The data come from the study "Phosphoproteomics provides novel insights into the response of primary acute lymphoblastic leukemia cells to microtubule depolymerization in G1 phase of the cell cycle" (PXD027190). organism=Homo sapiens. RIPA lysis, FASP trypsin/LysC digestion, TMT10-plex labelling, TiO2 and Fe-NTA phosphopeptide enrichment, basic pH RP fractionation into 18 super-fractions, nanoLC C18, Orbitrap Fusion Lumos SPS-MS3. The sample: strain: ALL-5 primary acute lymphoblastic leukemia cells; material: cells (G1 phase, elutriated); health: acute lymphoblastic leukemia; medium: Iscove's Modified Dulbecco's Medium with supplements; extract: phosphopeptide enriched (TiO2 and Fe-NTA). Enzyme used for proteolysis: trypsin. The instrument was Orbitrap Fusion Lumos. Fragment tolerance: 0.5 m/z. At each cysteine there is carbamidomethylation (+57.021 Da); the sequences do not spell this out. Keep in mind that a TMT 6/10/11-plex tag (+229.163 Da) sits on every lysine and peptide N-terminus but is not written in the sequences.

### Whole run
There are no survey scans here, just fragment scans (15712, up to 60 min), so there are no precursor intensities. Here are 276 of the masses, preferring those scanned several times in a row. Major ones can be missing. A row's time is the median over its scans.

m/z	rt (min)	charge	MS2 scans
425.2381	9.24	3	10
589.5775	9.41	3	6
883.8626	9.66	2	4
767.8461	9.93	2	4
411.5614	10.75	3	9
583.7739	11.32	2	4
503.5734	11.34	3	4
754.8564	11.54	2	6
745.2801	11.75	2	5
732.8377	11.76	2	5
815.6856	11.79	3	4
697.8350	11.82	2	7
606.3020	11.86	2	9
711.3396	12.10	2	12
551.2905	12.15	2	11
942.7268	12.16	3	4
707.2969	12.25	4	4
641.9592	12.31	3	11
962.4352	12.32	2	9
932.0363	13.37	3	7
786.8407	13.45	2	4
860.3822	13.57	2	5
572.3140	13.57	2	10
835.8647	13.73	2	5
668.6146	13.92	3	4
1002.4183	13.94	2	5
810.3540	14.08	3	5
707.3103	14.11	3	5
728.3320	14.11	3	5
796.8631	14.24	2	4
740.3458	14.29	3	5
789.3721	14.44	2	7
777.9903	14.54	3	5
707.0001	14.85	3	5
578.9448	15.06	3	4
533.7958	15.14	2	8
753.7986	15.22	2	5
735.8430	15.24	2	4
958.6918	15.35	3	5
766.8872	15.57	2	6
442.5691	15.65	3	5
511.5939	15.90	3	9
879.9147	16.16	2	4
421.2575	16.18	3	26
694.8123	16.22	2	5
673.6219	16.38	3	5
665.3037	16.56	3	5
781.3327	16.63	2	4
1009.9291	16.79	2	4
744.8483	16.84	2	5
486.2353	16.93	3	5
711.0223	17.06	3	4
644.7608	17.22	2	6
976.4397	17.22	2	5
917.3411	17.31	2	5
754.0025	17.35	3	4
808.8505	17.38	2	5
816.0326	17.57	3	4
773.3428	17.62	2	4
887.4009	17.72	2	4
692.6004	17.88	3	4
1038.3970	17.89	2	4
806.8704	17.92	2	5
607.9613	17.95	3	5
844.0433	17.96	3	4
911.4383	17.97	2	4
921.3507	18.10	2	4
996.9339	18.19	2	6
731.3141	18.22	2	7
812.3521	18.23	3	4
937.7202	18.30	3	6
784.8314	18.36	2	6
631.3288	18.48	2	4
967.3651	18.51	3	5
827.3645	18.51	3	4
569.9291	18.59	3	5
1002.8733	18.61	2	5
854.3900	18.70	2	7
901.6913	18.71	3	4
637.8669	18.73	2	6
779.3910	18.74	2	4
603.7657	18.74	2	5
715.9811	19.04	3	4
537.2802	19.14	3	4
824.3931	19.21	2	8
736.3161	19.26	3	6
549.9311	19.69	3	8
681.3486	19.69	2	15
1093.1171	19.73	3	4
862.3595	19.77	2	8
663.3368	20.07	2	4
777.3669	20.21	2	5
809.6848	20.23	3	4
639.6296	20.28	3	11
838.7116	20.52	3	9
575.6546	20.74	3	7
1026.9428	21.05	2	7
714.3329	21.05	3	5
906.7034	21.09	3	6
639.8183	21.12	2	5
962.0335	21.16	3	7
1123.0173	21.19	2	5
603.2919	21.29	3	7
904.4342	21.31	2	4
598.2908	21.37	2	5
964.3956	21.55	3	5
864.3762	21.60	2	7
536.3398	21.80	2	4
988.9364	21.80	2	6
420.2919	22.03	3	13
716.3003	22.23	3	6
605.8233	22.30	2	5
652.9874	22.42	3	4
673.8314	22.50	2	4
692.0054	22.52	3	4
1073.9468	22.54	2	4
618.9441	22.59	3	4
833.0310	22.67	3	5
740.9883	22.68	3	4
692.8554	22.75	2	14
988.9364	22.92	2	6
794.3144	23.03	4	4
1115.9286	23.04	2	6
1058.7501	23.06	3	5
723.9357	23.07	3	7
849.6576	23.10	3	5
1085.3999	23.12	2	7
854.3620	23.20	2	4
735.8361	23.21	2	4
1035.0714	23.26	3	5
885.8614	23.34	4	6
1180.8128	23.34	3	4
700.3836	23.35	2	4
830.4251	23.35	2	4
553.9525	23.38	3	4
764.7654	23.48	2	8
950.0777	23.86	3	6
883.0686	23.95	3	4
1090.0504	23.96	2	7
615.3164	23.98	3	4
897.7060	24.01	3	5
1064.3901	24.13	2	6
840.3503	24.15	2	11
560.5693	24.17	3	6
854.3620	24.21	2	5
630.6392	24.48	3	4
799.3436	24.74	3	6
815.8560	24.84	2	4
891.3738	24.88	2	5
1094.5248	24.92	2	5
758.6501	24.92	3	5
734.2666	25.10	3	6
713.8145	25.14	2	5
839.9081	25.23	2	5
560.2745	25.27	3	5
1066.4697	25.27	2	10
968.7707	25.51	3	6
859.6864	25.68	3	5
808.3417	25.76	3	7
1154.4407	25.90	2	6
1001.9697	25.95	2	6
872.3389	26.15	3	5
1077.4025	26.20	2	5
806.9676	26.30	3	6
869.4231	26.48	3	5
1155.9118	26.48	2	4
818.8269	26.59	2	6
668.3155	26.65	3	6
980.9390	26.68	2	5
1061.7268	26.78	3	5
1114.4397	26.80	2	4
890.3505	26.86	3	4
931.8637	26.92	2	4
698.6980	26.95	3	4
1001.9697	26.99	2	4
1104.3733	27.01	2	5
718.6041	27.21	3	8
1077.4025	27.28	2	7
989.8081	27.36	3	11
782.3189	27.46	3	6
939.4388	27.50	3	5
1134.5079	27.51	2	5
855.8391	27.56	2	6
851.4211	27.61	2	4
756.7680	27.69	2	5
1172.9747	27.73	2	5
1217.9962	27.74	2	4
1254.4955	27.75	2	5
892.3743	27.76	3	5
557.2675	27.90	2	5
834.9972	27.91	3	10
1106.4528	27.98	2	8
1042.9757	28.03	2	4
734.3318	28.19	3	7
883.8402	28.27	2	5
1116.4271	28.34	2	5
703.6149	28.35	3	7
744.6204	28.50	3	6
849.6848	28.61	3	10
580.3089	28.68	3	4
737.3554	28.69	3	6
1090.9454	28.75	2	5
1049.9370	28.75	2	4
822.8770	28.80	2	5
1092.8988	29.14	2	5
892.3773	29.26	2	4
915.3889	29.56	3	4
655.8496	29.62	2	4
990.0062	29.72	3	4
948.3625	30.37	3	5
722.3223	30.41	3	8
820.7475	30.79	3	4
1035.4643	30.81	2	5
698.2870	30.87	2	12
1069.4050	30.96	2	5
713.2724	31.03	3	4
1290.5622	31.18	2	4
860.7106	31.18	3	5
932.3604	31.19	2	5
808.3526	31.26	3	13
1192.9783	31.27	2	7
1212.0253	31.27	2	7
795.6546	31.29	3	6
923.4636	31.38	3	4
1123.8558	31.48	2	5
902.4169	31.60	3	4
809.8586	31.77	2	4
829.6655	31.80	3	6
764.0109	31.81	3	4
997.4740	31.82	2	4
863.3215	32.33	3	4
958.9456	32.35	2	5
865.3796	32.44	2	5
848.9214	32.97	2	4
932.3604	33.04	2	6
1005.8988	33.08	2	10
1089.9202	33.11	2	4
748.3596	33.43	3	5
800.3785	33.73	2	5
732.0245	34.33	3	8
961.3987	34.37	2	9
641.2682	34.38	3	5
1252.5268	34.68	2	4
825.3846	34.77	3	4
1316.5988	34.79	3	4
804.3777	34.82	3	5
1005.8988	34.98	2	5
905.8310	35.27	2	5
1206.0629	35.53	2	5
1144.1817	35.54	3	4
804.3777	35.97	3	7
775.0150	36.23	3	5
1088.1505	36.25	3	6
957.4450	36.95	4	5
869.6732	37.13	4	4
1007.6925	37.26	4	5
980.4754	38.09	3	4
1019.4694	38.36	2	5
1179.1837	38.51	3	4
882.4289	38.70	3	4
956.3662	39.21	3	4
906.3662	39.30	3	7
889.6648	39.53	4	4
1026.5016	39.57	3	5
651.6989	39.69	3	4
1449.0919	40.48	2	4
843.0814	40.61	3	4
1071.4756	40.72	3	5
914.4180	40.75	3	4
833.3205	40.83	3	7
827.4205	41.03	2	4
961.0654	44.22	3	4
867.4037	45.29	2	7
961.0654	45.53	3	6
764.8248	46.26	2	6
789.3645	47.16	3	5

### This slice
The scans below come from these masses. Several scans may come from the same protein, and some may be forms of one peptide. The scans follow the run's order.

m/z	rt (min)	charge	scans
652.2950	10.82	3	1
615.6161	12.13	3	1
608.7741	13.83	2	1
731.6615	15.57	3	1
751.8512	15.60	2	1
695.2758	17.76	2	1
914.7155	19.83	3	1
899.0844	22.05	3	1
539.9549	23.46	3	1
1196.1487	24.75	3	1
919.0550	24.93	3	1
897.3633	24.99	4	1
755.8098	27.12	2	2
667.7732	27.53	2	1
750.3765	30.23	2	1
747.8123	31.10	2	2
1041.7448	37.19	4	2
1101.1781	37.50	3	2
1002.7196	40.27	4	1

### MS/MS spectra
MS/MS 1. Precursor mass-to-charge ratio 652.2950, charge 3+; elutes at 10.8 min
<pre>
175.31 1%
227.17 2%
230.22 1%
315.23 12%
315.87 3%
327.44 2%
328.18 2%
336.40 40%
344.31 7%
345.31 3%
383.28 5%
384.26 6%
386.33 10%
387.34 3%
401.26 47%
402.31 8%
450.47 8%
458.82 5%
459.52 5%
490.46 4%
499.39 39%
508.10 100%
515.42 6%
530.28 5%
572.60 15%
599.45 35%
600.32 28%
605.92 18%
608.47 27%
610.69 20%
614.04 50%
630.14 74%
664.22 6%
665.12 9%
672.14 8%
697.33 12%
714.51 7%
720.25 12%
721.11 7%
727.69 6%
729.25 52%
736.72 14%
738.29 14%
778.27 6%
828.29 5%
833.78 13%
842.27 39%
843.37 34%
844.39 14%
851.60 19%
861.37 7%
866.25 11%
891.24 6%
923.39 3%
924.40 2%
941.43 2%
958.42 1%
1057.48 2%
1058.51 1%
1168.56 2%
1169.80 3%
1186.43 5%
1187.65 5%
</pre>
Possible peptides:
  REREVDEDS[+79.9663]EPER, confident
Protein: Ubiquitin carboxyl-terminal hydrolase 39 (USP39, Q53GS9)
Ion assignments: y3 (401.26) | y4 (530.28) | y5 (697.33) | y7 (941.43) | b1 (386.33) | b2 (515.42) | b3(2+) (336.40) | b5(2+) (450.47) | b6(2+) (508.10) | b7(2+) (572.60) | b8(2+) (630.14) | b12(2+) (891.24) | y3-18 (383.28) | y3-17 (384.26) | y5-98 (599.45) | y7-18 (923.39) | y8-98 (958.42) | y9-98 (1057.48) | y10-98 (1186.43) | y11-98(2+) (672.14) | y12-98(2+) (736.72) | b9-98(2+) (664.22) | b10-98(2+) (729.25) | b12-98(2+) (842.27) | b1 iso1 (387.34) | y3 iso1 (402.31) | y7-18 iso1 (924.40) | y9-98 iso1 (1058.51)

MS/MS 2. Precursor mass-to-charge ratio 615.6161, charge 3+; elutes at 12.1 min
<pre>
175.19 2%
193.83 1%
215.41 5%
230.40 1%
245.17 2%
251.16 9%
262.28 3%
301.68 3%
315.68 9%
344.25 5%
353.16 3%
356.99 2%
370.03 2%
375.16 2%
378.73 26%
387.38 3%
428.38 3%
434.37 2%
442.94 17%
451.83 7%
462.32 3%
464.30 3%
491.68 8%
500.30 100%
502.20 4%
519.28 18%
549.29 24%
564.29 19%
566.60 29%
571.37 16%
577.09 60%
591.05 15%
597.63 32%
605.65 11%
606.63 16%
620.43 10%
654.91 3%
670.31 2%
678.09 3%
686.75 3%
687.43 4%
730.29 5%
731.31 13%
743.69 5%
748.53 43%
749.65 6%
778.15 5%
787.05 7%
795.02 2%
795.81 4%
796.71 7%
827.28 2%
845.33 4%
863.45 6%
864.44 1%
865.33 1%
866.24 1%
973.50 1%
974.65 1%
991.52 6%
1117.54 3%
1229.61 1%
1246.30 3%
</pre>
Possible peptides:
  RDEGS[+79.9663]QDQTGSLSR, confident
Protein: Rho guanine nucleotide exchange factor 17 (ARHGEF17, Q96PE2)
Ion assignments: y1 (175.19) | y2 (262.28) | y4 (462.32) | y5 (519.28) | y6 (620.43) | y7 (748.53) | y8 (863.45) | y9 (991.52) | y13(2+) (730.29) | b2(2+) (251.16) | b3(2+) (315.68) | b4 (687.43) | b4(2+) (344.25) | b6(2+) (491.68) | b7(2+) (549.29) | y2-17 (245.17) | y5-17 (502.20) | y7-17 (731.31) | y11-98 (1117.54) | b4-17 (670.31) | b5-98(2+) (378.73) | b6-98(2+) (442.94) | b7-98(2+) (500.30) | b8-98(2+) (564.29) | b9-18(2+) (654.91) | b11-98(2+) (686.75) | b12-98(2+) (743.69) | b13-98(2+) (787.05) | y7 iso1 (749.65) | y8 iso1 (864.44)

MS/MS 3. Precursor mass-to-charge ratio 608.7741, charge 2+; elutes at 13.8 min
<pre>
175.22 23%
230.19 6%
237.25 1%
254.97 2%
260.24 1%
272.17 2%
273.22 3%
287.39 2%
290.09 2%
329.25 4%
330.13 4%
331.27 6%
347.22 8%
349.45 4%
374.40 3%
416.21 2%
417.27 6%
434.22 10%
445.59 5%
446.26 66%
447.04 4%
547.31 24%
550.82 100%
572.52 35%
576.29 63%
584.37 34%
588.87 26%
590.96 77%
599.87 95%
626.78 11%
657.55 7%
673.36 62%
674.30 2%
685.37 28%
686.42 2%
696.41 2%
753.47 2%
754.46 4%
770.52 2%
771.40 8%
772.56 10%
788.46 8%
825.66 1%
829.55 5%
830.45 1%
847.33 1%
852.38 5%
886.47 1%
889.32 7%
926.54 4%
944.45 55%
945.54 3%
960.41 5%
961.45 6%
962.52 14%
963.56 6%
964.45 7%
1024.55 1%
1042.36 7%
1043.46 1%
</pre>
Possible peptides:
  TDGS[+79.9663]ISGDR, confident
Protein: RNA-binding protein FXR2 (FXR2, P51116)
Ion assignments: y1 (175.22) | y2 (290.09) | y3 (347.22) | y4 (434.22) | y5 (547.31) | y7 (771.40) | b1 (331.27) | b2 (446.26) | b8 (1042.36) | y2-18 (272.17) | y2-17 (273.22) | y3-18 (329.25) | y4-18 (416.21) | y4-17 (417.27) | y6-18 (696.41) | y7-98 (673.36) | y8-98 (788.46) | b5-98 (685.37) | b6-98 (772.56) | b6-18 (852.38) | b7-98 (829.55) | b8-98 (944.45) | p-18(2+) (599.87) | y7-98 iso1 (674.30) | b5-98 iso1 (686.42) | b7-98 iso1 (830.45) | b8-98 iso1 (945.54) | b8 iso1 (1043.46)

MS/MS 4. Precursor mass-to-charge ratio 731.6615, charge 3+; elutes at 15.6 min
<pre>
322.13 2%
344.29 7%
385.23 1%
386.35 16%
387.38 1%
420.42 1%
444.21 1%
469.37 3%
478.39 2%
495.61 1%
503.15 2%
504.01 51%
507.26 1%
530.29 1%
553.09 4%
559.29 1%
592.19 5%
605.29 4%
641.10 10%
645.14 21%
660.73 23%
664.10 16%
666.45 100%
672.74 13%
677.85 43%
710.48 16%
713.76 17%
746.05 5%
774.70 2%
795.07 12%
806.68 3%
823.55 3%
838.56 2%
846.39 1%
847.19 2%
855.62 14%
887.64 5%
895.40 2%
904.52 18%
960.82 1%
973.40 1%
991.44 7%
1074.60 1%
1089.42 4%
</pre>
Possible peptides:
  RPPKS[+79.9663]PEEEGQM[+15.9949]SS[+79.9663], likely
  RPPKS[+79.9663]PEEEGQM[+15.9949]S[+79.9663]S, unlikely
Positional isomers that this scan does not fully resolve.
Protein: Serine/arginine-rich splicing factor 8 (SRSF8, Q9BRL6)
Ion assignments for the leading candidate: y5 (605.29) | y9 (1089.42) | y13(2+) (904.52) | b1 (386.35) | b4(2+) (469.37) | b9(2+) (795.07) | b10(2+) (823.55) | b11(2+) (887.64) | b11(3+) (592.19) | b12(3+) (641.10) | y3-98 (322.13) | y5-98 (507.26) | y9-98 (991.44) | b5-98(2+) (504.01) | b9-98(2+) (746.05) | b11-98(2+) (838.56) | y13-98(2+) or y12(2+) (855.62) | b1 iso1 (387.38)

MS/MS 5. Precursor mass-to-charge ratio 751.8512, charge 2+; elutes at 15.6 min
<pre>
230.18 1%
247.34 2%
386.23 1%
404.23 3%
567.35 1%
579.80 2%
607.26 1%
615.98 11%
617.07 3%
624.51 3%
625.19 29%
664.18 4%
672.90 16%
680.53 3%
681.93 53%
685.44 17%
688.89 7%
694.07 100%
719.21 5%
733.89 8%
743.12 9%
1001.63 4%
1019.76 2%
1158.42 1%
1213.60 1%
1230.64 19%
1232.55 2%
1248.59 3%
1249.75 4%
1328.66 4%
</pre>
Possible peptides:
  S[+79.9663]FGNRVENDR, probable
Protein: SR-related and CTD-associated factor 4 (SCAF4, O95104)
Ion assignments: y3 (404.23) | b8 (1213.60) | b9 (1328.66) | b7-98 (1001.63) | b9-98 (1230.64) | b9-98(2+) (615.98) | p-18(2+) (743.12)

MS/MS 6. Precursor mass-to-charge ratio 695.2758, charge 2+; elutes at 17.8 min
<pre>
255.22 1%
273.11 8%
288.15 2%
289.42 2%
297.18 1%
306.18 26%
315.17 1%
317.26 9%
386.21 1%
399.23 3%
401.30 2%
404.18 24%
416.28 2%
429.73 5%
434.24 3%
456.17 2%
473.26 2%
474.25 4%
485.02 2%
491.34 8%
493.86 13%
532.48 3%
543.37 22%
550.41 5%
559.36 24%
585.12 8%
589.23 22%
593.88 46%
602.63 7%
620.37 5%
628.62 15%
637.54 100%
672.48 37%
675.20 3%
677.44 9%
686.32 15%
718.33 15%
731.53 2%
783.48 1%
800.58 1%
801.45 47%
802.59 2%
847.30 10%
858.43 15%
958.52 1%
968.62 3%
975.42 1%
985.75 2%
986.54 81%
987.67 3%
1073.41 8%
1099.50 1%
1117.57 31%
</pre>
Possible peptides:
  SPEEEGQMSS[+79.9663], confident
Protein: Serine/arginine-rich splicing factor 8 (SRSF8, Q9BRL6)
Ion assignments: y2 (273.11) | y3 (404.18) | y5 (589.23) | y6 (718.33) | y7 (847.30) | y9 (1073.41) | b1 (317.26) | b3 (543.37) | b4 (672.48) | b5 (801.45) | b6 (858.43) | b7 (986.54) | b8 (1117.57) | y3-98 (306.18) | y4-98 (434.24) | y5-98 (491.34) | y6-98 (620.37) | y9-98 (975.42) | b5-18 (783.48) | b7-18 (968.62) | a1 (289.42) | p-18(2+) (686.32) | b5 iso1 (802.59) | b7 iso1 (987.67)

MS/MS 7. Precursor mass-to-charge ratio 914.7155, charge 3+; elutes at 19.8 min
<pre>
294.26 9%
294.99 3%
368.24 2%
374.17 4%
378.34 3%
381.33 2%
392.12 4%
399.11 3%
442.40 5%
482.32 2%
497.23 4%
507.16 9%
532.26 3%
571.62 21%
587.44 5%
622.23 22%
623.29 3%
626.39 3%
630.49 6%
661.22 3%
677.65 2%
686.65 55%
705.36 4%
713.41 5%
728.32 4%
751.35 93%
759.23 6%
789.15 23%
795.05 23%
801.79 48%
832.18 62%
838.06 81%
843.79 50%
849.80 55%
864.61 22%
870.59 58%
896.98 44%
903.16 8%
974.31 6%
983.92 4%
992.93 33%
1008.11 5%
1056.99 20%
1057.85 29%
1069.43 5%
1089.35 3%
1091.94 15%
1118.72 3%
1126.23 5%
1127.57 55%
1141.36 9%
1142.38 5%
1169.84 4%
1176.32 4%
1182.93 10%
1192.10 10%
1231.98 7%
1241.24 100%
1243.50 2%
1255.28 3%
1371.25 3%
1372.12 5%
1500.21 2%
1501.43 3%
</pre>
Possible peptides:
  KPAQEETEETS[+79.9663]SQES[+79.9663]AEED, possible
  KPAQEETEET[+79.9663]SSQES[+79.9663]AEED, unlikely
  KPAQEETEETSS[+79.9663]QES[+79.9663]AEED, unlikely
Positional isomers that this scan does not fully resolve.
Protein: High mobility group protein HMGI-C (HMGA2, P52926)
Ion assignments for the leading candidate: y3 (392.12) | y6 (759.23) | y8 (974.31) | y9 (1141.36) | y11 (1371.25) | b1 (587.44) | b1(2+) (294.26) | b3(2+) (378.34) | b4(2+) (442.40) | b5(2+) (507.16) | b6(2+) (571.62) | b7(2+) (622.23) | b8(2+) (686.65) | b9(2+) (751.35) | b10(2+) (801.79) | b13(2+) (992.93) | b14(2+) (1056.99) | b16(2+) (1176.32) | y3-18 (374.17) | y5-98 (532.26) | y6-98 (661.22) | y7-98 (789.15) | b14-98(2+) (1008.11) | b15-98(2+) (1091.94) | y9 iso1 (1142.38)

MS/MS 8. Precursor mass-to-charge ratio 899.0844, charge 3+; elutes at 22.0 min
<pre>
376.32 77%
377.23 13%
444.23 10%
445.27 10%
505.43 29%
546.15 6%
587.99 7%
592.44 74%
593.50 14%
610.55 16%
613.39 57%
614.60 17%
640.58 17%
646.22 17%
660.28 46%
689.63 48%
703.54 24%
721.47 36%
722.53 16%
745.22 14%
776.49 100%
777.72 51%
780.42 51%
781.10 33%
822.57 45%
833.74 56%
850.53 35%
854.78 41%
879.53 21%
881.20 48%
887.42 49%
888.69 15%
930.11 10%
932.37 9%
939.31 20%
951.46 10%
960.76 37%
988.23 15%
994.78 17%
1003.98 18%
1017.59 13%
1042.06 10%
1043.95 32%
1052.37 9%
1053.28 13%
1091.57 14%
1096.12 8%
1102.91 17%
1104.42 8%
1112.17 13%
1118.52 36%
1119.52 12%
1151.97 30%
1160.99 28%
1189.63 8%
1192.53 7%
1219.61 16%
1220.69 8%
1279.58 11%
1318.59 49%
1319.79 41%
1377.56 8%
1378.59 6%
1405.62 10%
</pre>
Possible peptides:
  TGGPAYGPSSDVSTAS[+79.9663]ETESEK, likely
  TGGPAYGPSSDVST[+79.9663]ASETESEK, unlikely
Positional isomers that this scan does not fully resolve.
Protein: RNA-binding protein FXR2 (FXR2, P51116)
Ion assignments for the leading candidate: y1 (376.32) | y2 (505.43) | y3 (592.44) | y4 (721.47) | y5 (822.57) | y6 (951.46) | y7 (1118.52) | y8 (1189.63) | y10 (1377.56) | y15(2+) (932.37) | y16(2+) (960.76) | y17(2+) (1042.06) | b5 (613.39) | b6 (776.49) | b9 (1017.59) | b11 (1219.61) | b11(2+) (610.55) | b12 (1318.59) | b12(2+) (660.28) | b13 (1405.62) | b18(2+) (988.23) | b19(2+) (1052.37) | b20(2+) (1096.12) | y8-98 (1091.57) | y8-98(2+) (546.15) | y9-98 (1192.53) | y10-98(2+) (640.58) | b15-18(2+) (780.42) | b17-98(2+) (888.69) | b18-98(2+) (939.31) | b13(2+) or y4-18 (703.54) | y1 iso1 (377.23) | y3 iso1 (593.50) | y4 iso1 (722.53) | y7 iso1 (1119.52) | b11 iso1 (1220.69) | y10 iso1 (1378.59)

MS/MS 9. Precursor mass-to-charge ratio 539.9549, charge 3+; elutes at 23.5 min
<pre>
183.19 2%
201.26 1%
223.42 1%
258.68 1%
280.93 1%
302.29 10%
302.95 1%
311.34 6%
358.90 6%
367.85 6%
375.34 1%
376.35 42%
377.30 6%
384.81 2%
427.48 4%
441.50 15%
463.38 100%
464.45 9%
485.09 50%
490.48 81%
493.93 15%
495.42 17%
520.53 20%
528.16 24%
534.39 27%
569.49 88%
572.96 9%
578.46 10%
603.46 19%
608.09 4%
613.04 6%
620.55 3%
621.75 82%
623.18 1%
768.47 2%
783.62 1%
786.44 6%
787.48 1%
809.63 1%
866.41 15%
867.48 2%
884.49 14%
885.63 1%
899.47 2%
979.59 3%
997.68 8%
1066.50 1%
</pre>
Possible peptides:
  TIS[+79.9663]DGTISASK, probable
  T[+79.9663]ISDGTISASK, unlikely
Positional isomers that this scan does not fully resolve.
Protein: Formin-binding protein 1-like (FNBP1L, Q5T0N5)
Ion assignments for the leading candidate: y1 (376.35) | y2 (463.38) | y3 (534.39) | y4(2+) (311.34) | y5(2+) (367.85) | b6 (884.49) | b7 (997.68) | b9(2+) (578.46) | b10(2+) (621.75) | y4-18 (603.46) | y5-18(2+) (358.90) | y8-18(2+) (495.42) | b6-98 (786.44) | b6-18 (866.41) | b7-98 (899.47) | b7-18 (979.59) | b7-18(2+) (490.48) | b8-98(2+) (493.93) | b9-18(2+) (569.49) | b10-98(2+) (572.96) | b10-18(2+) (613.04) | y1 iso1 (377.30) | y2 iso1 (464.45) | b6-98 iso1 (787.48) | b6-18 iso1 (867.48) | b6 iso1 (885.63)

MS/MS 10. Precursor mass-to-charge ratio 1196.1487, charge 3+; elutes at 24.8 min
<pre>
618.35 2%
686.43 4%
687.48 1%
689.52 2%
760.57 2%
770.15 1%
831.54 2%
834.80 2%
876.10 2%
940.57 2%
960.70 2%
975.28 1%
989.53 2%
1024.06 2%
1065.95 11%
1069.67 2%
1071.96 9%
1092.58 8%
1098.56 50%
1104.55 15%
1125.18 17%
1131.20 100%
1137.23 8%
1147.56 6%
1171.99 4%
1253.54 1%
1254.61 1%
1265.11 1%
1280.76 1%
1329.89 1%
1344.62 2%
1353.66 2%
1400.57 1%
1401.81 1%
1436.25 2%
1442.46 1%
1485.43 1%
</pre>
Possible peptides:
  LVEDERS[+79.9663]DREET[+79.9663]ES[+79.9663]S[+79.9663]EGEEAAAGGGAK, probable
Protein: Ceramide synthase 2 (CERS2, Q96G23)
Ion assignments: y5 (618.35) | y7 (760.57) | y8 (831.54) | b4 (686.43) | b12-98(2+) (876.10) | b15-18(2+) (1147.56) | b16-98(2+) (1171.99) | b4 iso1 (687.48)

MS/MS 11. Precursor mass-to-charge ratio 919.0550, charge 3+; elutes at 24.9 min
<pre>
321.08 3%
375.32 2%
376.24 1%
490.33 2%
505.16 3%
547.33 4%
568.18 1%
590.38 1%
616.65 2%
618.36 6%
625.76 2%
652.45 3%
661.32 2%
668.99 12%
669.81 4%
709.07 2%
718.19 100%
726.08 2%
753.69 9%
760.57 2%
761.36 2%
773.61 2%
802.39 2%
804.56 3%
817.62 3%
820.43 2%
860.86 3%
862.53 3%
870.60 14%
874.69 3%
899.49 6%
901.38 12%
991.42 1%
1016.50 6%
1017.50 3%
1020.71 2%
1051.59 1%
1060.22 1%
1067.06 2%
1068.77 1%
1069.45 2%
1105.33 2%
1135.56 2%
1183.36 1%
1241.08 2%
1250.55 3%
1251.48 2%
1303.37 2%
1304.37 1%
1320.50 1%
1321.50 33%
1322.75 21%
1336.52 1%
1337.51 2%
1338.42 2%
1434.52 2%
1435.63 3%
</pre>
Possible peptides:
  M[+15.9949]GAQQDDGSDAPPGS[+79.9663]PDWAGDVTR, confident
Protein: Rho guanine nucleotide exchange factor 17 (ARHGEF17, Q96PE2)
Ion assignments: y3 (375.32) | y5 (547.33) | y6 (618.36) | y7 (804.56) | y9 (1016.50) | y12 (1337.51) | y13 (1434.52) | y13(2+) (718.19) | y14(2+) (753.69) | b3 (505.16) | b9 (1135.56) | b10 (1250.55) | b10(2+) (625.76) | b11 (1321.50) | b15(2+) (870.60) | y8-18 (901.38) | y13-98(2+) (668.99) | y9 iso1 (1017.50) | b10 iso1 (1251.48) | y12 iso1 (1338.42)

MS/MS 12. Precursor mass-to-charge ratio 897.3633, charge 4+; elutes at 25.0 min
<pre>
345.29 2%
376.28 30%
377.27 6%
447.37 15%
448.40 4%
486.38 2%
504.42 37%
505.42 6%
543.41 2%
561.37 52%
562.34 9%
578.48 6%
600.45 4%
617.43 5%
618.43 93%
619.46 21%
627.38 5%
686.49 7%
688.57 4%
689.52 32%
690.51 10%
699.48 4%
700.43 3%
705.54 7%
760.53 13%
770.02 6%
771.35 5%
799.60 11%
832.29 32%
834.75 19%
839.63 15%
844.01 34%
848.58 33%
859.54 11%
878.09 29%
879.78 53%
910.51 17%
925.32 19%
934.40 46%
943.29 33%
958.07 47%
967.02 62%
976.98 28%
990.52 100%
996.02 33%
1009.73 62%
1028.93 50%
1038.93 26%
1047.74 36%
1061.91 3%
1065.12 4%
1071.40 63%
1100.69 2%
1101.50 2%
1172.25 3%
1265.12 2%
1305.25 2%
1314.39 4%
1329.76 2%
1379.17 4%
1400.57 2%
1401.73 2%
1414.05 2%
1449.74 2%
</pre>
The same neutral mass as scan 10, at another charge and at about the same time. Shared peaks include that scan's b4, y5 and y7.
Possible peptides:
  LVEDERS[+79.9663]DREET[+79.9663]ES[+79.9663]S[+79.9663]EGEEAAAGGGAK, probable
Protein: Ceramide synthase 2 (CERS2, Q96G23)
Ion assignments: y1 (376.28) | y2 (447.37) | y3 (504.42) | y4 (561.37) | y5 (618.43) | y6 (689.52) | y7 (760.53) | b4 (686.49) | b9(2+) (705.54) | b10(2+) (770.02) | b11(2+) (834.75) | b20(2+) (1414.05) | b20(3+) (943.29) | b21(2+) (1449.74) | b21(3+) (967.02) | b22(3+) (990.52) | b23(3+) (1009.73) | b25(3+) (1047.74) | b26(3+) (1071.40) | y5-18 (600.45) | b8-98(2+) (578.48) | b16-98(2+) (1172.25) | b18-98(2+) (1265.12) | b18-98(3+) (844.01) | b19-98(2+) (1329.76) | b20-98(3+) (910.51) | b21-98(2+) (1400.57) | b22-98(3+) (958.07) | b23-98(3+) (976.98) | b24-98(3+) (996.02) | y1 iso1 (377.27) | y2 iso1 (448.40) | y3 iso1 (505.42) | y4 iso1 (562.34) | y5 iso1 (619.46) | y6 iso1 (690.51)

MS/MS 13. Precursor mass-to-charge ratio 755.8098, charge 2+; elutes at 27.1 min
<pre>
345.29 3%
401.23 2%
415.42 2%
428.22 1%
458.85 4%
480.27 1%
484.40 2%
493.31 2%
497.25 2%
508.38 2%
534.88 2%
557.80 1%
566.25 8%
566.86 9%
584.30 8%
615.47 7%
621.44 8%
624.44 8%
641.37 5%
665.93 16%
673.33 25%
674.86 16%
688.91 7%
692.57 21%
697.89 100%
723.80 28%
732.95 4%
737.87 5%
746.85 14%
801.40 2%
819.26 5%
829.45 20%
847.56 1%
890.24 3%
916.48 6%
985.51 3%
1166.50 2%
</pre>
Possible peptides:
  DYLAHSS[+79.9663]M[+15.9949]DF, probable
Protein: Probable ATP-dependent RNA helicase DDX41 (DDX41, Q9UJV9)
Ion assignments: y3 (428.22) | y6 (819.26) | y7 (890.24) | b1 (345.29) | b3 (621.44) | b4 (692.57) | b5 (829.45) | b5(2+) (415.42) | b6 (916.48) | b6(2+) (458.85) | b9(2+) (673.33) | y4-98 (497.25) | y5-98 (584.30) | b7-98 (985.51) | b8-98(2+) (566.86) | b9-98(2+) (624.44) | a2 (480.27) | p-18(2+) (746.85)

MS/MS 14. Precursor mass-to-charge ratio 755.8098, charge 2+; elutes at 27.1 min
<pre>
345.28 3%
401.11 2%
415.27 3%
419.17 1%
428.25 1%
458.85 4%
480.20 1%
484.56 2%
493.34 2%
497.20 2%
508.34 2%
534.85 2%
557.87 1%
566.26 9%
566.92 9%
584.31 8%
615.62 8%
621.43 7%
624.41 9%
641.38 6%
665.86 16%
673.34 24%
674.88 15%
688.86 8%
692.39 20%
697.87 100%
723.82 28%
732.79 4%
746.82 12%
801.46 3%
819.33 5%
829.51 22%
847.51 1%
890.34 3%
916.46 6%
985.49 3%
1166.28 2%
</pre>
The same precursor as scan 13 and at about the same time. Recurring here: scan 13's b5, b5(2+), b6, b6(2+), b9(2+), y3, y6 and y7.
Possible peptides:
  DYLAHSS[+79.9663]M[+15.9949]DF, probable
Protein: Probable ATP-dependent RNA helicase DDX41 (DDX41, Q9UJV9)
Ion assignments: y3 (428.25) | y6 (819.33) | y7 (890.34) | b1 (345.28) | b2 (508.34) | b3 (621.43) | b4 (692.39) | b5 (829.51) | b5(2+) (415.27) | b6 (916.46) | b6(2+) (458.85) | b9(2+) (673.34) | y4-98 (497.20) | y5-98 (584.31) | y9-98(2+) (534.85) | b8-98(2+) (566.92) | b9-98(2+) (624.41) | a5 (801.46) | p-18(2+) (746.82)

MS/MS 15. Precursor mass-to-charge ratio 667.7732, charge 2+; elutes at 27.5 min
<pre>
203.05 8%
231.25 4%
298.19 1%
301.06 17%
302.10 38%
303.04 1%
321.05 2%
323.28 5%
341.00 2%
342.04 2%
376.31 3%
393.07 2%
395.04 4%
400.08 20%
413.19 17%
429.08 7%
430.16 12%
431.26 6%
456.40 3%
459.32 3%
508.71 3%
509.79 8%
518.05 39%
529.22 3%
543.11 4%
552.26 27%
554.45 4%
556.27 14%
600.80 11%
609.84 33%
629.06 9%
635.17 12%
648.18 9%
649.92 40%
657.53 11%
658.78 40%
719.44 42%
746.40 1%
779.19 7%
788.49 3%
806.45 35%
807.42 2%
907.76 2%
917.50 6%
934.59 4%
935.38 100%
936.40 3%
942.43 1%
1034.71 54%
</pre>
Possible peptides:
  YYYSEVS[+79.9663]D, confident
Protein: MIF4G domain-containing protein (MIF4GD, A9UHW6)
Ion assignments: y2 (301.06) | y3 (400.08) | y4 (529.22) | y6 (779.19) | b1 (393.07) | b2 (556.27) | b3 (719.44) | b4 (806.45) | b5 (935.38) | b6 (1034.71) | y2-98 (203.05) | y3-98 (302.10) | y5-98 (518.05) | b4-18 (788.49) | b5-18 (917.50) | p-18(2+) (658.78) | b4 iso1 (807.42) | b5 iso1 (936.40)

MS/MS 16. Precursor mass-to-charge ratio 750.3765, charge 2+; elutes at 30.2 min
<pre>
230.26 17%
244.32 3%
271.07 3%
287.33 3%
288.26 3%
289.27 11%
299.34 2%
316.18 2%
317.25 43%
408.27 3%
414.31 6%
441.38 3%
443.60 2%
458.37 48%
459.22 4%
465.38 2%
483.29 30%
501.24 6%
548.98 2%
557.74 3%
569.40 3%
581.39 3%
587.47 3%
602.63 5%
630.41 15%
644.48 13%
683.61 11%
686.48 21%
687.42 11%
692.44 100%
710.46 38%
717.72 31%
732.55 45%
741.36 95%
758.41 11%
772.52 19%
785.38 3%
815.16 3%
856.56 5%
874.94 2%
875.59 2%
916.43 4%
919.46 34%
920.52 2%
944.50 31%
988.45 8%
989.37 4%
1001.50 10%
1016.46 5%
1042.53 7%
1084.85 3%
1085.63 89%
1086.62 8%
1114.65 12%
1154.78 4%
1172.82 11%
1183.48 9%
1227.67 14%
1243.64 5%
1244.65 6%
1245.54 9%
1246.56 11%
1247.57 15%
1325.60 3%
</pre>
Possible peptides:
  SPS[+79.9663]FGAGEGLLR, confident
Protein: Rho guanine nucleotide exchange factor 17 (ARHGEF17, Q96PE2)
Ion assignments: y2 (288.26) | y4 (458.37) | y5 (587.47) | y6 (644.48) | y8 (772.52) | y9 (919.46) | y11 (1183.48) | b1 (317.25) | b2 (414.31) | b3 (581.39) | b5 (785.38) | b6 (856.56) | b8 (1042.53) | b11 (1325.60) | y4-17 (441.38) | y5-18 (569.40) | y10-98 (988.45) | y11-98 (1085.63) | b3-98 (483.29) | b4-98 (630.41) | b4-18 (710.46) | b6-98 (758.41) | b8-98 (944.50) | b9-98 (1001.50) | b10-98 (1114.65) | b11-98 (1227.67) | a1 (289.27) | p-18(2+) (741.36) | y4 iso1 (459.22) | y9 iso1 (920.52) | y10-98 iso1 (989.37)

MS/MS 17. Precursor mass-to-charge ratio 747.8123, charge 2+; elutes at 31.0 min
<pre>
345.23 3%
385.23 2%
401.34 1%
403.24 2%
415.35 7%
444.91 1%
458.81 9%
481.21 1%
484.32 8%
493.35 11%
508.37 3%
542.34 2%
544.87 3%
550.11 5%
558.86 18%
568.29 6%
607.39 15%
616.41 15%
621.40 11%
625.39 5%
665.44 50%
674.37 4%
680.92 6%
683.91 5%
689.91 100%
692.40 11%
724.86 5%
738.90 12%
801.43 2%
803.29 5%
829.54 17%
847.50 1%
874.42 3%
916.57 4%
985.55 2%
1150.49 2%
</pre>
Against scan 13, the neutral mass is about 15.99 Da lighter. Shared peaks include scan 13's b1, b3, b4, b5, b5(2+), b6 and b6(2+). Moved by the same mass, divided by the ion's charge: scan 13's b9(2+) to 665.44, y6 to 803.29, y7 to 874.42.
Possible peptides:
  DYLAHSS[+79.9663]MDF, probable
Protein: Probable ATP-dependent RNA helicase DDX41 (DDX41, Q9UJV9)
Ion assignments: y6 (803.29) | y7 (874.42) | y9 (1150.49) | b1 (345.23) | b2 (508.37) | b3 (621.40) | b4 (692.40) | b5 (829.54) | b5(2+) (415.35) | b6 (916.57) | b6(2+) (458.81) | b7(2+) (542.34) | b9(2+) (665.44) | y4-98 (481.21) | y5-98 (568.29) | b4-18 (674.37) | b7-98 (985.55) | b7-98(2+) (493.35) | b8-98(2+) (558.86) | b9-98(2+) (616.41) | a5 (801.43) | p-18(2+) (738.90)

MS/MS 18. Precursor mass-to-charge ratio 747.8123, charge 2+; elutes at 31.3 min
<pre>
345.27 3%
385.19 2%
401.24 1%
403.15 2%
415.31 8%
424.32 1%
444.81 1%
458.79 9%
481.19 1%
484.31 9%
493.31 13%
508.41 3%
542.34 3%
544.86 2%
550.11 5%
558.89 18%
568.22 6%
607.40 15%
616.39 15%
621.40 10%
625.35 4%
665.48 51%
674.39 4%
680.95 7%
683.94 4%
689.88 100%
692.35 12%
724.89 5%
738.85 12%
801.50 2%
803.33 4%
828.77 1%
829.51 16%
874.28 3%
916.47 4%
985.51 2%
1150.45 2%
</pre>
Same precursor as scan 17 and at about the same time. Shared peaks include that scan's b5, b5(2+), b6, b6(2+), b7(2+), b9(2+), y6 and y7.
Possible peptides:
  DYLAHSS[+79.9663]MDF, confident
Protein: Probable ATP-dependent RNA helicase DDX41 (DDX41, Q9UJV9)
Ion assignments: y6 (803.33) | y7 (874.28) | b1 (345.27) | b2 (508.41) | b3 (621.40) | b4 (692.35) | b5 (829.51) | b5(2+) (415.31) | b6 (916.47) | b6(2+) (458.79) | b7(2+) (542.34) | b9(2+) (665.48) | y4-98 (481.19) | y5-98 (568.22) | b4-18 (674.39) | b7-98 (985.51) | b7-98(2+) (493.31) | b8-98(2+) (558.89) | b9-98(2+) (616.39) | p-18(2+) (738.85)

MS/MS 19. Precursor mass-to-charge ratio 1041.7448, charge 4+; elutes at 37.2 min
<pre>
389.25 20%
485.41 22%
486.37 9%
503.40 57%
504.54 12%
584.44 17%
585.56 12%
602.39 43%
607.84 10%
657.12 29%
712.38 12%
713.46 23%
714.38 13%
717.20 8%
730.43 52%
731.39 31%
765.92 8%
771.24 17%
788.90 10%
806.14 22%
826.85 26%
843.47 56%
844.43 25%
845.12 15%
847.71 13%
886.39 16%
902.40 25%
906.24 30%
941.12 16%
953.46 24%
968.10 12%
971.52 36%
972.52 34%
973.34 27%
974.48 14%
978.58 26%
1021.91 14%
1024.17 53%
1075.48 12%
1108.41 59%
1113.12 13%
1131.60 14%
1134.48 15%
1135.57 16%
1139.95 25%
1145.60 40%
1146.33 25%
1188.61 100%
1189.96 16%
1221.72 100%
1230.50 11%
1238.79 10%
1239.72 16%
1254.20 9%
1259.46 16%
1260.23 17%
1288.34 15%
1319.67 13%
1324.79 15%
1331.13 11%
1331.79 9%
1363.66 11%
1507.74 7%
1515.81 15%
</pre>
Possible peptides:
  RKGS[+79.9663]DDDGGDS[+79.9663]PVQDIDTPEVDLYQLQVNTLR, probable
  RKGS[+79.9663]DDDGGDSPVQDIDT[+79.9663]PEVDLYQLQVNTLR, unlikely
Positional isomers that this scan does not fully resolve.
Protein: Histone deacetylase complex subunit SAP30 (SAP30, O75446)
Ion assignments for the leading candidate: y3 (389.25) | y4 (503.40) | y5 (602.39) | y6 (730.43) | y7 (843.47) | y8 (971.52) | b7(2+) (657.12) | b23(2+) (1515.81) | b26(3+) (1145.60) | y6-18 (712.38) | y6-17 (713.46) | b7-98(2+) (607.84) | b11-98(2+) (806.14) | b14-98(2+) (968.10) | b18-98(2+) (1189.96) | b19-98(2+) (1238.79) | y4 iso1 (504.54) | y6-17 iso1 (714.38) | y6 iso1 (731.39) | y7 iso1 (844.43)

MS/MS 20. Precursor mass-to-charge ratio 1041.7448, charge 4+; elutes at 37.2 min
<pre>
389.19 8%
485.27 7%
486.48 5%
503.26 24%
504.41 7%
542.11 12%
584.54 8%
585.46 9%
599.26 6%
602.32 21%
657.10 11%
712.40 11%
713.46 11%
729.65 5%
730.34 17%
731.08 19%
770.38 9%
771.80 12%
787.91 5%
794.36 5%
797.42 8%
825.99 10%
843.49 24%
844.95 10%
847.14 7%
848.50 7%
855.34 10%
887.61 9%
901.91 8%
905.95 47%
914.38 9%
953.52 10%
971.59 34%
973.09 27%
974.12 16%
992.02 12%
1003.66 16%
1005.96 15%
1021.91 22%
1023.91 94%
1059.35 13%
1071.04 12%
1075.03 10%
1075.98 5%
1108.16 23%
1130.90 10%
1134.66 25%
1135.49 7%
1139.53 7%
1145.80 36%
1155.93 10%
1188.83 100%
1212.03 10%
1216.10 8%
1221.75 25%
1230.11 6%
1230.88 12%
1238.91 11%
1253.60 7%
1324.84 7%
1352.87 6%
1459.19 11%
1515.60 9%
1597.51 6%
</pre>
The same precursor as scan 19 and at about the same time. Recurring here: that scan's b23(2+), b26(3+), y3, y4, y5, y6, y7 and y8.
Possible peptides:
  RKGS[+79.9663]DDDGGDS[+79.9663]PVQDIDTPEVDLYQLQVNTLR, probable
  RKGSDDDGGDS[+79.9663]PVQDIDT[+79.9663]PEVDLYQLQVNTLR, unlikely
Positional isomers that this scan does not fully resolve.
Protein: Histone deacetylase complex subunit SAP30 (SAP30, O75446)
Ion assignments for the leading candidate: y3 (389.19) | y4 (503.26) | y5 (602.32) | y6 (730.34) | y7 (843.49) | y8 (971.59) | y9 (1134.66) | b5(2+) (542.11) | b6(2+) (599.26) | b7(2+) (657.10) | b10(2+) (771.80) | b11(2+) (855.34) | b22(2+) (1459.19) | b22(3+) (973.09) | b23(2+) (1515.60) | b24(2+) (1597.51) | b25(3+) (1108.16) | b26(3+) (1145.80) | y4-18 (485.27) | y6-18 (712.40) | y8-18 (953.52) | b17-98(2+) (1139.53) | b18-18(2+) (1230.11) | b21-98(2+) (1352.87) | b16(2+) or y19(2+) (1130.90) | b17(2+) or b28-98(3+) (1188.83) | b18(2+) or b19-98(2+) (1238.91) | y4 iso1 (504.41) | y9 iso1 (1135.49)

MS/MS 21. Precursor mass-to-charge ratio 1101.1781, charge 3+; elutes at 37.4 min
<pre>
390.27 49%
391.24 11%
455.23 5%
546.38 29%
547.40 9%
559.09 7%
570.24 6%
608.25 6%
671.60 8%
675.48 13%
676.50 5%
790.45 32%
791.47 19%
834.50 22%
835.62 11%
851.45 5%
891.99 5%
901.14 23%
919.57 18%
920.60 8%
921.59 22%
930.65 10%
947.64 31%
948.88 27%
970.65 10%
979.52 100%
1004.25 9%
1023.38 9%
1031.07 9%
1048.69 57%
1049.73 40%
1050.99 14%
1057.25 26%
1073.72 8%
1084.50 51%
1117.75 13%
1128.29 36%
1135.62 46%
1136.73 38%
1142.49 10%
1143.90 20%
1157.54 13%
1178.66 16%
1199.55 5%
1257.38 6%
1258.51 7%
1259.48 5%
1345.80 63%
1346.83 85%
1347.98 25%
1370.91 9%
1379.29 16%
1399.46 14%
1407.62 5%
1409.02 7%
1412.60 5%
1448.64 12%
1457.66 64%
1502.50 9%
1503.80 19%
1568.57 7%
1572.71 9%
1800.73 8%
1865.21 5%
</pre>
Possible peptides:
  VLDNYLTSPLPEEVDETS[+79.9663]AEDEGVSQR, probable
  VLDNYLTSPLPEEVDET[+79.9663]SAEDEGVSQR, unlikely
Positional isomers that this scan does not fully resolve.
Protein: Chloride intracellular channel protein 1 (CLIC1, O00299)
Ion assignments for the leading candidate: y3 (390.27) | y5 (546.38) | y6 (675.48) | y7 (790.45) | y10 (1157.54) | y11 (1258.51) | y13 (1502.50) | b4 (671.60) | b5 (834.50) | b6 (947.64) | b7 (1048.69) | b8 (1135.62) | b10 (1345.80) | y14-98 (1503.80) | y16-18(2+) (921.59) | b8-18 (1117.75) | y8 or a6 (919.57) | y16(2+) or b6-17 (930.65) | y3 iso1 (391.24) | y5 iso1 (547.40) | y6 iso1 (676.50) | y7 iso1 (791.47) | b5 iso1 (835.62) | b7 iso1 (1049.73) | b8 iso1 (1136.73) | y11 iso1 (1259.48)

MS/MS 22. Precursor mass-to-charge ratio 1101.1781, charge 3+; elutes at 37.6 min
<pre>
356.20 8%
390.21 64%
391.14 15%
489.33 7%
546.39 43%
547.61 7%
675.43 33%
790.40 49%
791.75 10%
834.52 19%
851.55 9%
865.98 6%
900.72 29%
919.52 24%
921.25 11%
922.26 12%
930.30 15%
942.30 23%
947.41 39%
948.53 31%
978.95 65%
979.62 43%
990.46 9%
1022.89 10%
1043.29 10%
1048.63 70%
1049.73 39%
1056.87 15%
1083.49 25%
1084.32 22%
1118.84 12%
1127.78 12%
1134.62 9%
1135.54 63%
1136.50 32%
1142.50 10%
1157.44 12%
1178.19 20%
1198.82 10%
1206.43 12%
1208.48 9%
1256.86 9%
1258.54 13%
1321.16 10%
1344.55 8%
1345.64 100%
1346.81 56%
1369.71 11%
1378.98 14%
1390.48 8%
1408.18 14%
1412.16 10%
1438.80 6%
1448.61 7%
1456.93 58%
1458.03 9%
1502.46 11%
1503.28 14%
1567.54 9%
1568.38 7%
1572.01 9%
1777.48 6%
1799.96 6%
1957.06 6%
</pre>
Same precursor as scan 21 and at about the same time. The peaks in common include that scan's b10, y3, y5, y6, y7, y10, y11 and y13.
Possible peptides:
  VLDNYLTSPLPEEVDETS[+79.9663]AEDEGVSQR, probable
  VLDNYLTSPLPEEVDET[+79.9663]SAEDEGVSQR, unlikely
Positional isomers that this scan does not fully resolve.
Protein: Chloride intracellular channel protein 1 (CLIC1, O00299)
Ion assignments for the leading candidate: y3 (390.21) | y4 (489.33) | y5 (546.39) | y6 (675.43) | y7 (790.40) | y8 (919.52) | y9 (990.46) | y10 (1157.44) | y11 (1258.54) | y13 (1502.46) | y15(2+) (865.98) | y17 (1957.06) | y17(2+) (978.95) | y20(2+) (1127.78) | y21(2+) (1178.19) | b5 (834.52) | b6 (947.41) | b7 (1048.63) | b8 (1135.54) | b10 (1345.64) | b12 (1572.01) | b14 (1799.96) | b14(2+) (900.72) | b16(2+) (1022.89) | b20(2+) (1256.86) | b22(2+) (1378.98) | b24(2+) (1456.93) | y16(2+) or y17-98(2+) (930.30) | b22-18(2+) or y12-18 (1369.71) | y3 iso1 (391.14) | b7 iso1 (1049.73) | b8 iso1 (1136.50) | b10 iso1 (1346.81)

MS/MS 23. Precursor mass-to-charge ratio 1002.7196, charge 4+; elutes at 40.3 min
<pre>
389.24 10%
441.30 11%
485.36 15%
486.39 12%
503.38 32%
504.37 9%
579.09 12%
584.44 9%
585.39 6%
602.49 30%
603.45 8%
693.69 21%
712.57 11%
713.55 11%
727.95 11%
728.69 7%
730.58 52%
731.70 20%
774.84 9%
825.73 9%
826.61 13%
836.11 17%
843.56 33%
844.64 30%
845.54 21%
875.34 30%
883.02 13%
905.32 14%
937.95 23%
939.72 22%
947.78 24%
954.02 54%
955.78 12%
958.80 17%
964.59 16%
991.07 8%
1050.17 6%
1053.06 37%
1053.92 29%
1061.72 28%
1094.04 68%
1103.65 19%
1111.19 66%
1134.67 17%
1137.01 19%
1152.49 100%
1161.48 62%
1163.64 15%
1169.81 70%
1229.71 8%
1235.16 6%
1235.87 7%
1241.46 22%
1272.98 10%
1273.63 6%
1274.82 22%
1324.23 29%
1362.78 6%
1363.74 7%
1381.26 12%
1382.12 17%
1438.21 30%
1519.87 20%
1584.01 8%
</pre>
Relative to scan 19, this peptide measures about 156.10 Da lighter. Recurring here: scan 19's y3, y4, y5, y6 and y7. Shifted by that mass, divided by the ion's charge: that scan's b7(2+) to 579.09 (b6(2+) here).
Possible peptides:
  KGS[+79.9663]DDDGGDS[+79.9663]PVQDIDTPEVDLYQLQVNTLR, probable
  KGSDDDGGDS[+79.9663]PVQDIDT[+79.9663]PEVDLYQLQVNTLR, unlikely
Positional isomers that this scan does not fully resolve.
Protein: Histone deacetylase complex subunit SAP30 (SAP30, O75446)
Ion assignments for the leading candidate: y3 (389.24) | y4 (503.38) | y5 (602.49) | y6 (730.58) | y7 (843.56) | y9 (1134.67) | y11 (1362.78) | b6(2+) (579.09) | b9(2+) (693.69) | b12(2+) (875.34) | b15(2+) (1053.06) | b17(2+) (1161.48) | b21(2+) (1381.26) | y4-18 (485.36) | y5-18 (584.44) | y6-18 (712.57) | y10-18 (1229.71) | b10-98(2+) (727.95) | b14-98(2+) (947.78) | b16-98(2+) (1061.72) | y4 iso1 (504.37) | y5 iso1 (603.45) | y6 iso1 (731.70)

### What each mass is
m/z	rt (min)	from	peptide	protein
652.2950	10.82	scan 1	REREVDEDS[+79.9663]EPER	USP39
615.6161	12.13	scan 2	RDEGS[+79.9663]QDQTGSLSR	ARHGEF17
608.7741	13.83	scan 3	TDGS[+79.9663]ISGDR	FXR2
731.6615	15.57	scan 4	RPPKS[+79.9663]PEEEGQM[+15.9949]SS[+79.9663] (site uncertain)	SRSF8
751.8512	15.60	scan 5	S[+79.9663]FGNRVENDR	SCAF4
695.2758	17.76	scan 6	SPEEEGQMSS[+79.9663]	SRSF8
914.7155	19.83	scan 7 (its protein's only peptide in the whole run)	KPAQEETEETS[+79.9663]SQES[+79.9663]AEED (site uncertain)	HMGA2 (rests on one peptide)
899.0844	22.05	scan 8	TGGPAYGPSSDVSTAS[+79.9663]ETESEK (site uncertain)	FXR2
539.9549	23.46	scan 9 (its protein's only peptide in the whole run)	TIS[+79.9663]DGTISASK (site uncertain)	FNBP1L (rests on one peptide)
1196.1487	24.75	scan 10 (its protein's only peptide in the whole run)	LVEDERS[+79.9663]DREET[+79.9663]ES[+79.9663]S[+79.9663]EGEEAAAGGGAK	CERS2 (rests on one peptide)
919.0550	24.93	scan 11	M[+15.9949]GAQQDDGSDAPPGS[+79.9663]PDWAGDVTR	ARHGEF17
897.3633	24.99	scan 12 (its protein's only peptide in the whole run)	LVEDERS[+79.9663]DREET[+79.9663]ES[+79.9663]S[+79.9663]EGEEAAAGGGAK	CERS2 (rests on one peptide)
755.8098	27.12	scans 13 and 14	DYLAHSS[+79.9663]M[+15.9949]DF	DDX41
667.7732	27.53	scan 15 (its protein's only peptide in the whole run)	YYYSEVS[+79.9663]D	MIF4GD (rests on one peptide)
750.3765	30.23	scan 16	SPS[+79.9663]FGAGEGLLR	ARHGEF17
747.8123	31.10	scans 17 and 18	DYLAHSS[+79.9663]MDF	DDX41
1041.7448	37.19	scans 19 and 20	RKGS[+79.9663]DDDGGDS[+79.9663]PVQDIDTPEVDLYQLQVNTLR (site uncertain)	SAP30
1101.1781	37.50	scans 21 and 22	VLDNYLTSPLPEEVDETS[+79.9663]AEDEGVSQR (site uncertain)	CLIC1
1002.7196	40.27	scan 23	KGS[+79.9663]DDDGGDS[+79.9663]PVQDIDTPEVDLYQLQVNTLR (site uncertain)	SAP30

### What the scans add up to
- Scans 2, 11 and 16: 3 peptides of Rho guanine nucleotide exchange factor 17 (ARHGEF17, Q96PE2). These scans cover residues 418-429, 605-628 and 936-949 of its 2063 residues.
- Scans 3 and 8: 2 peptides of RNA-binding protein FXR2 (FXR2, P51116). These scans cover residues 438-459 and 598-606 of its 673 residues.
- Scans 4 and 6: 2 peptides of Serine/arginine-rich splicing factor 8 (SRSF8, Q9BRL6). These scans cover residues 269-282 of its 282 residues.
- Scans 19, 20 and 23: 2 peptides of Histone deacetylase complex subunit SAP30 (SAP30, O75446). These scans cover residues 128-159 of its 220 residues.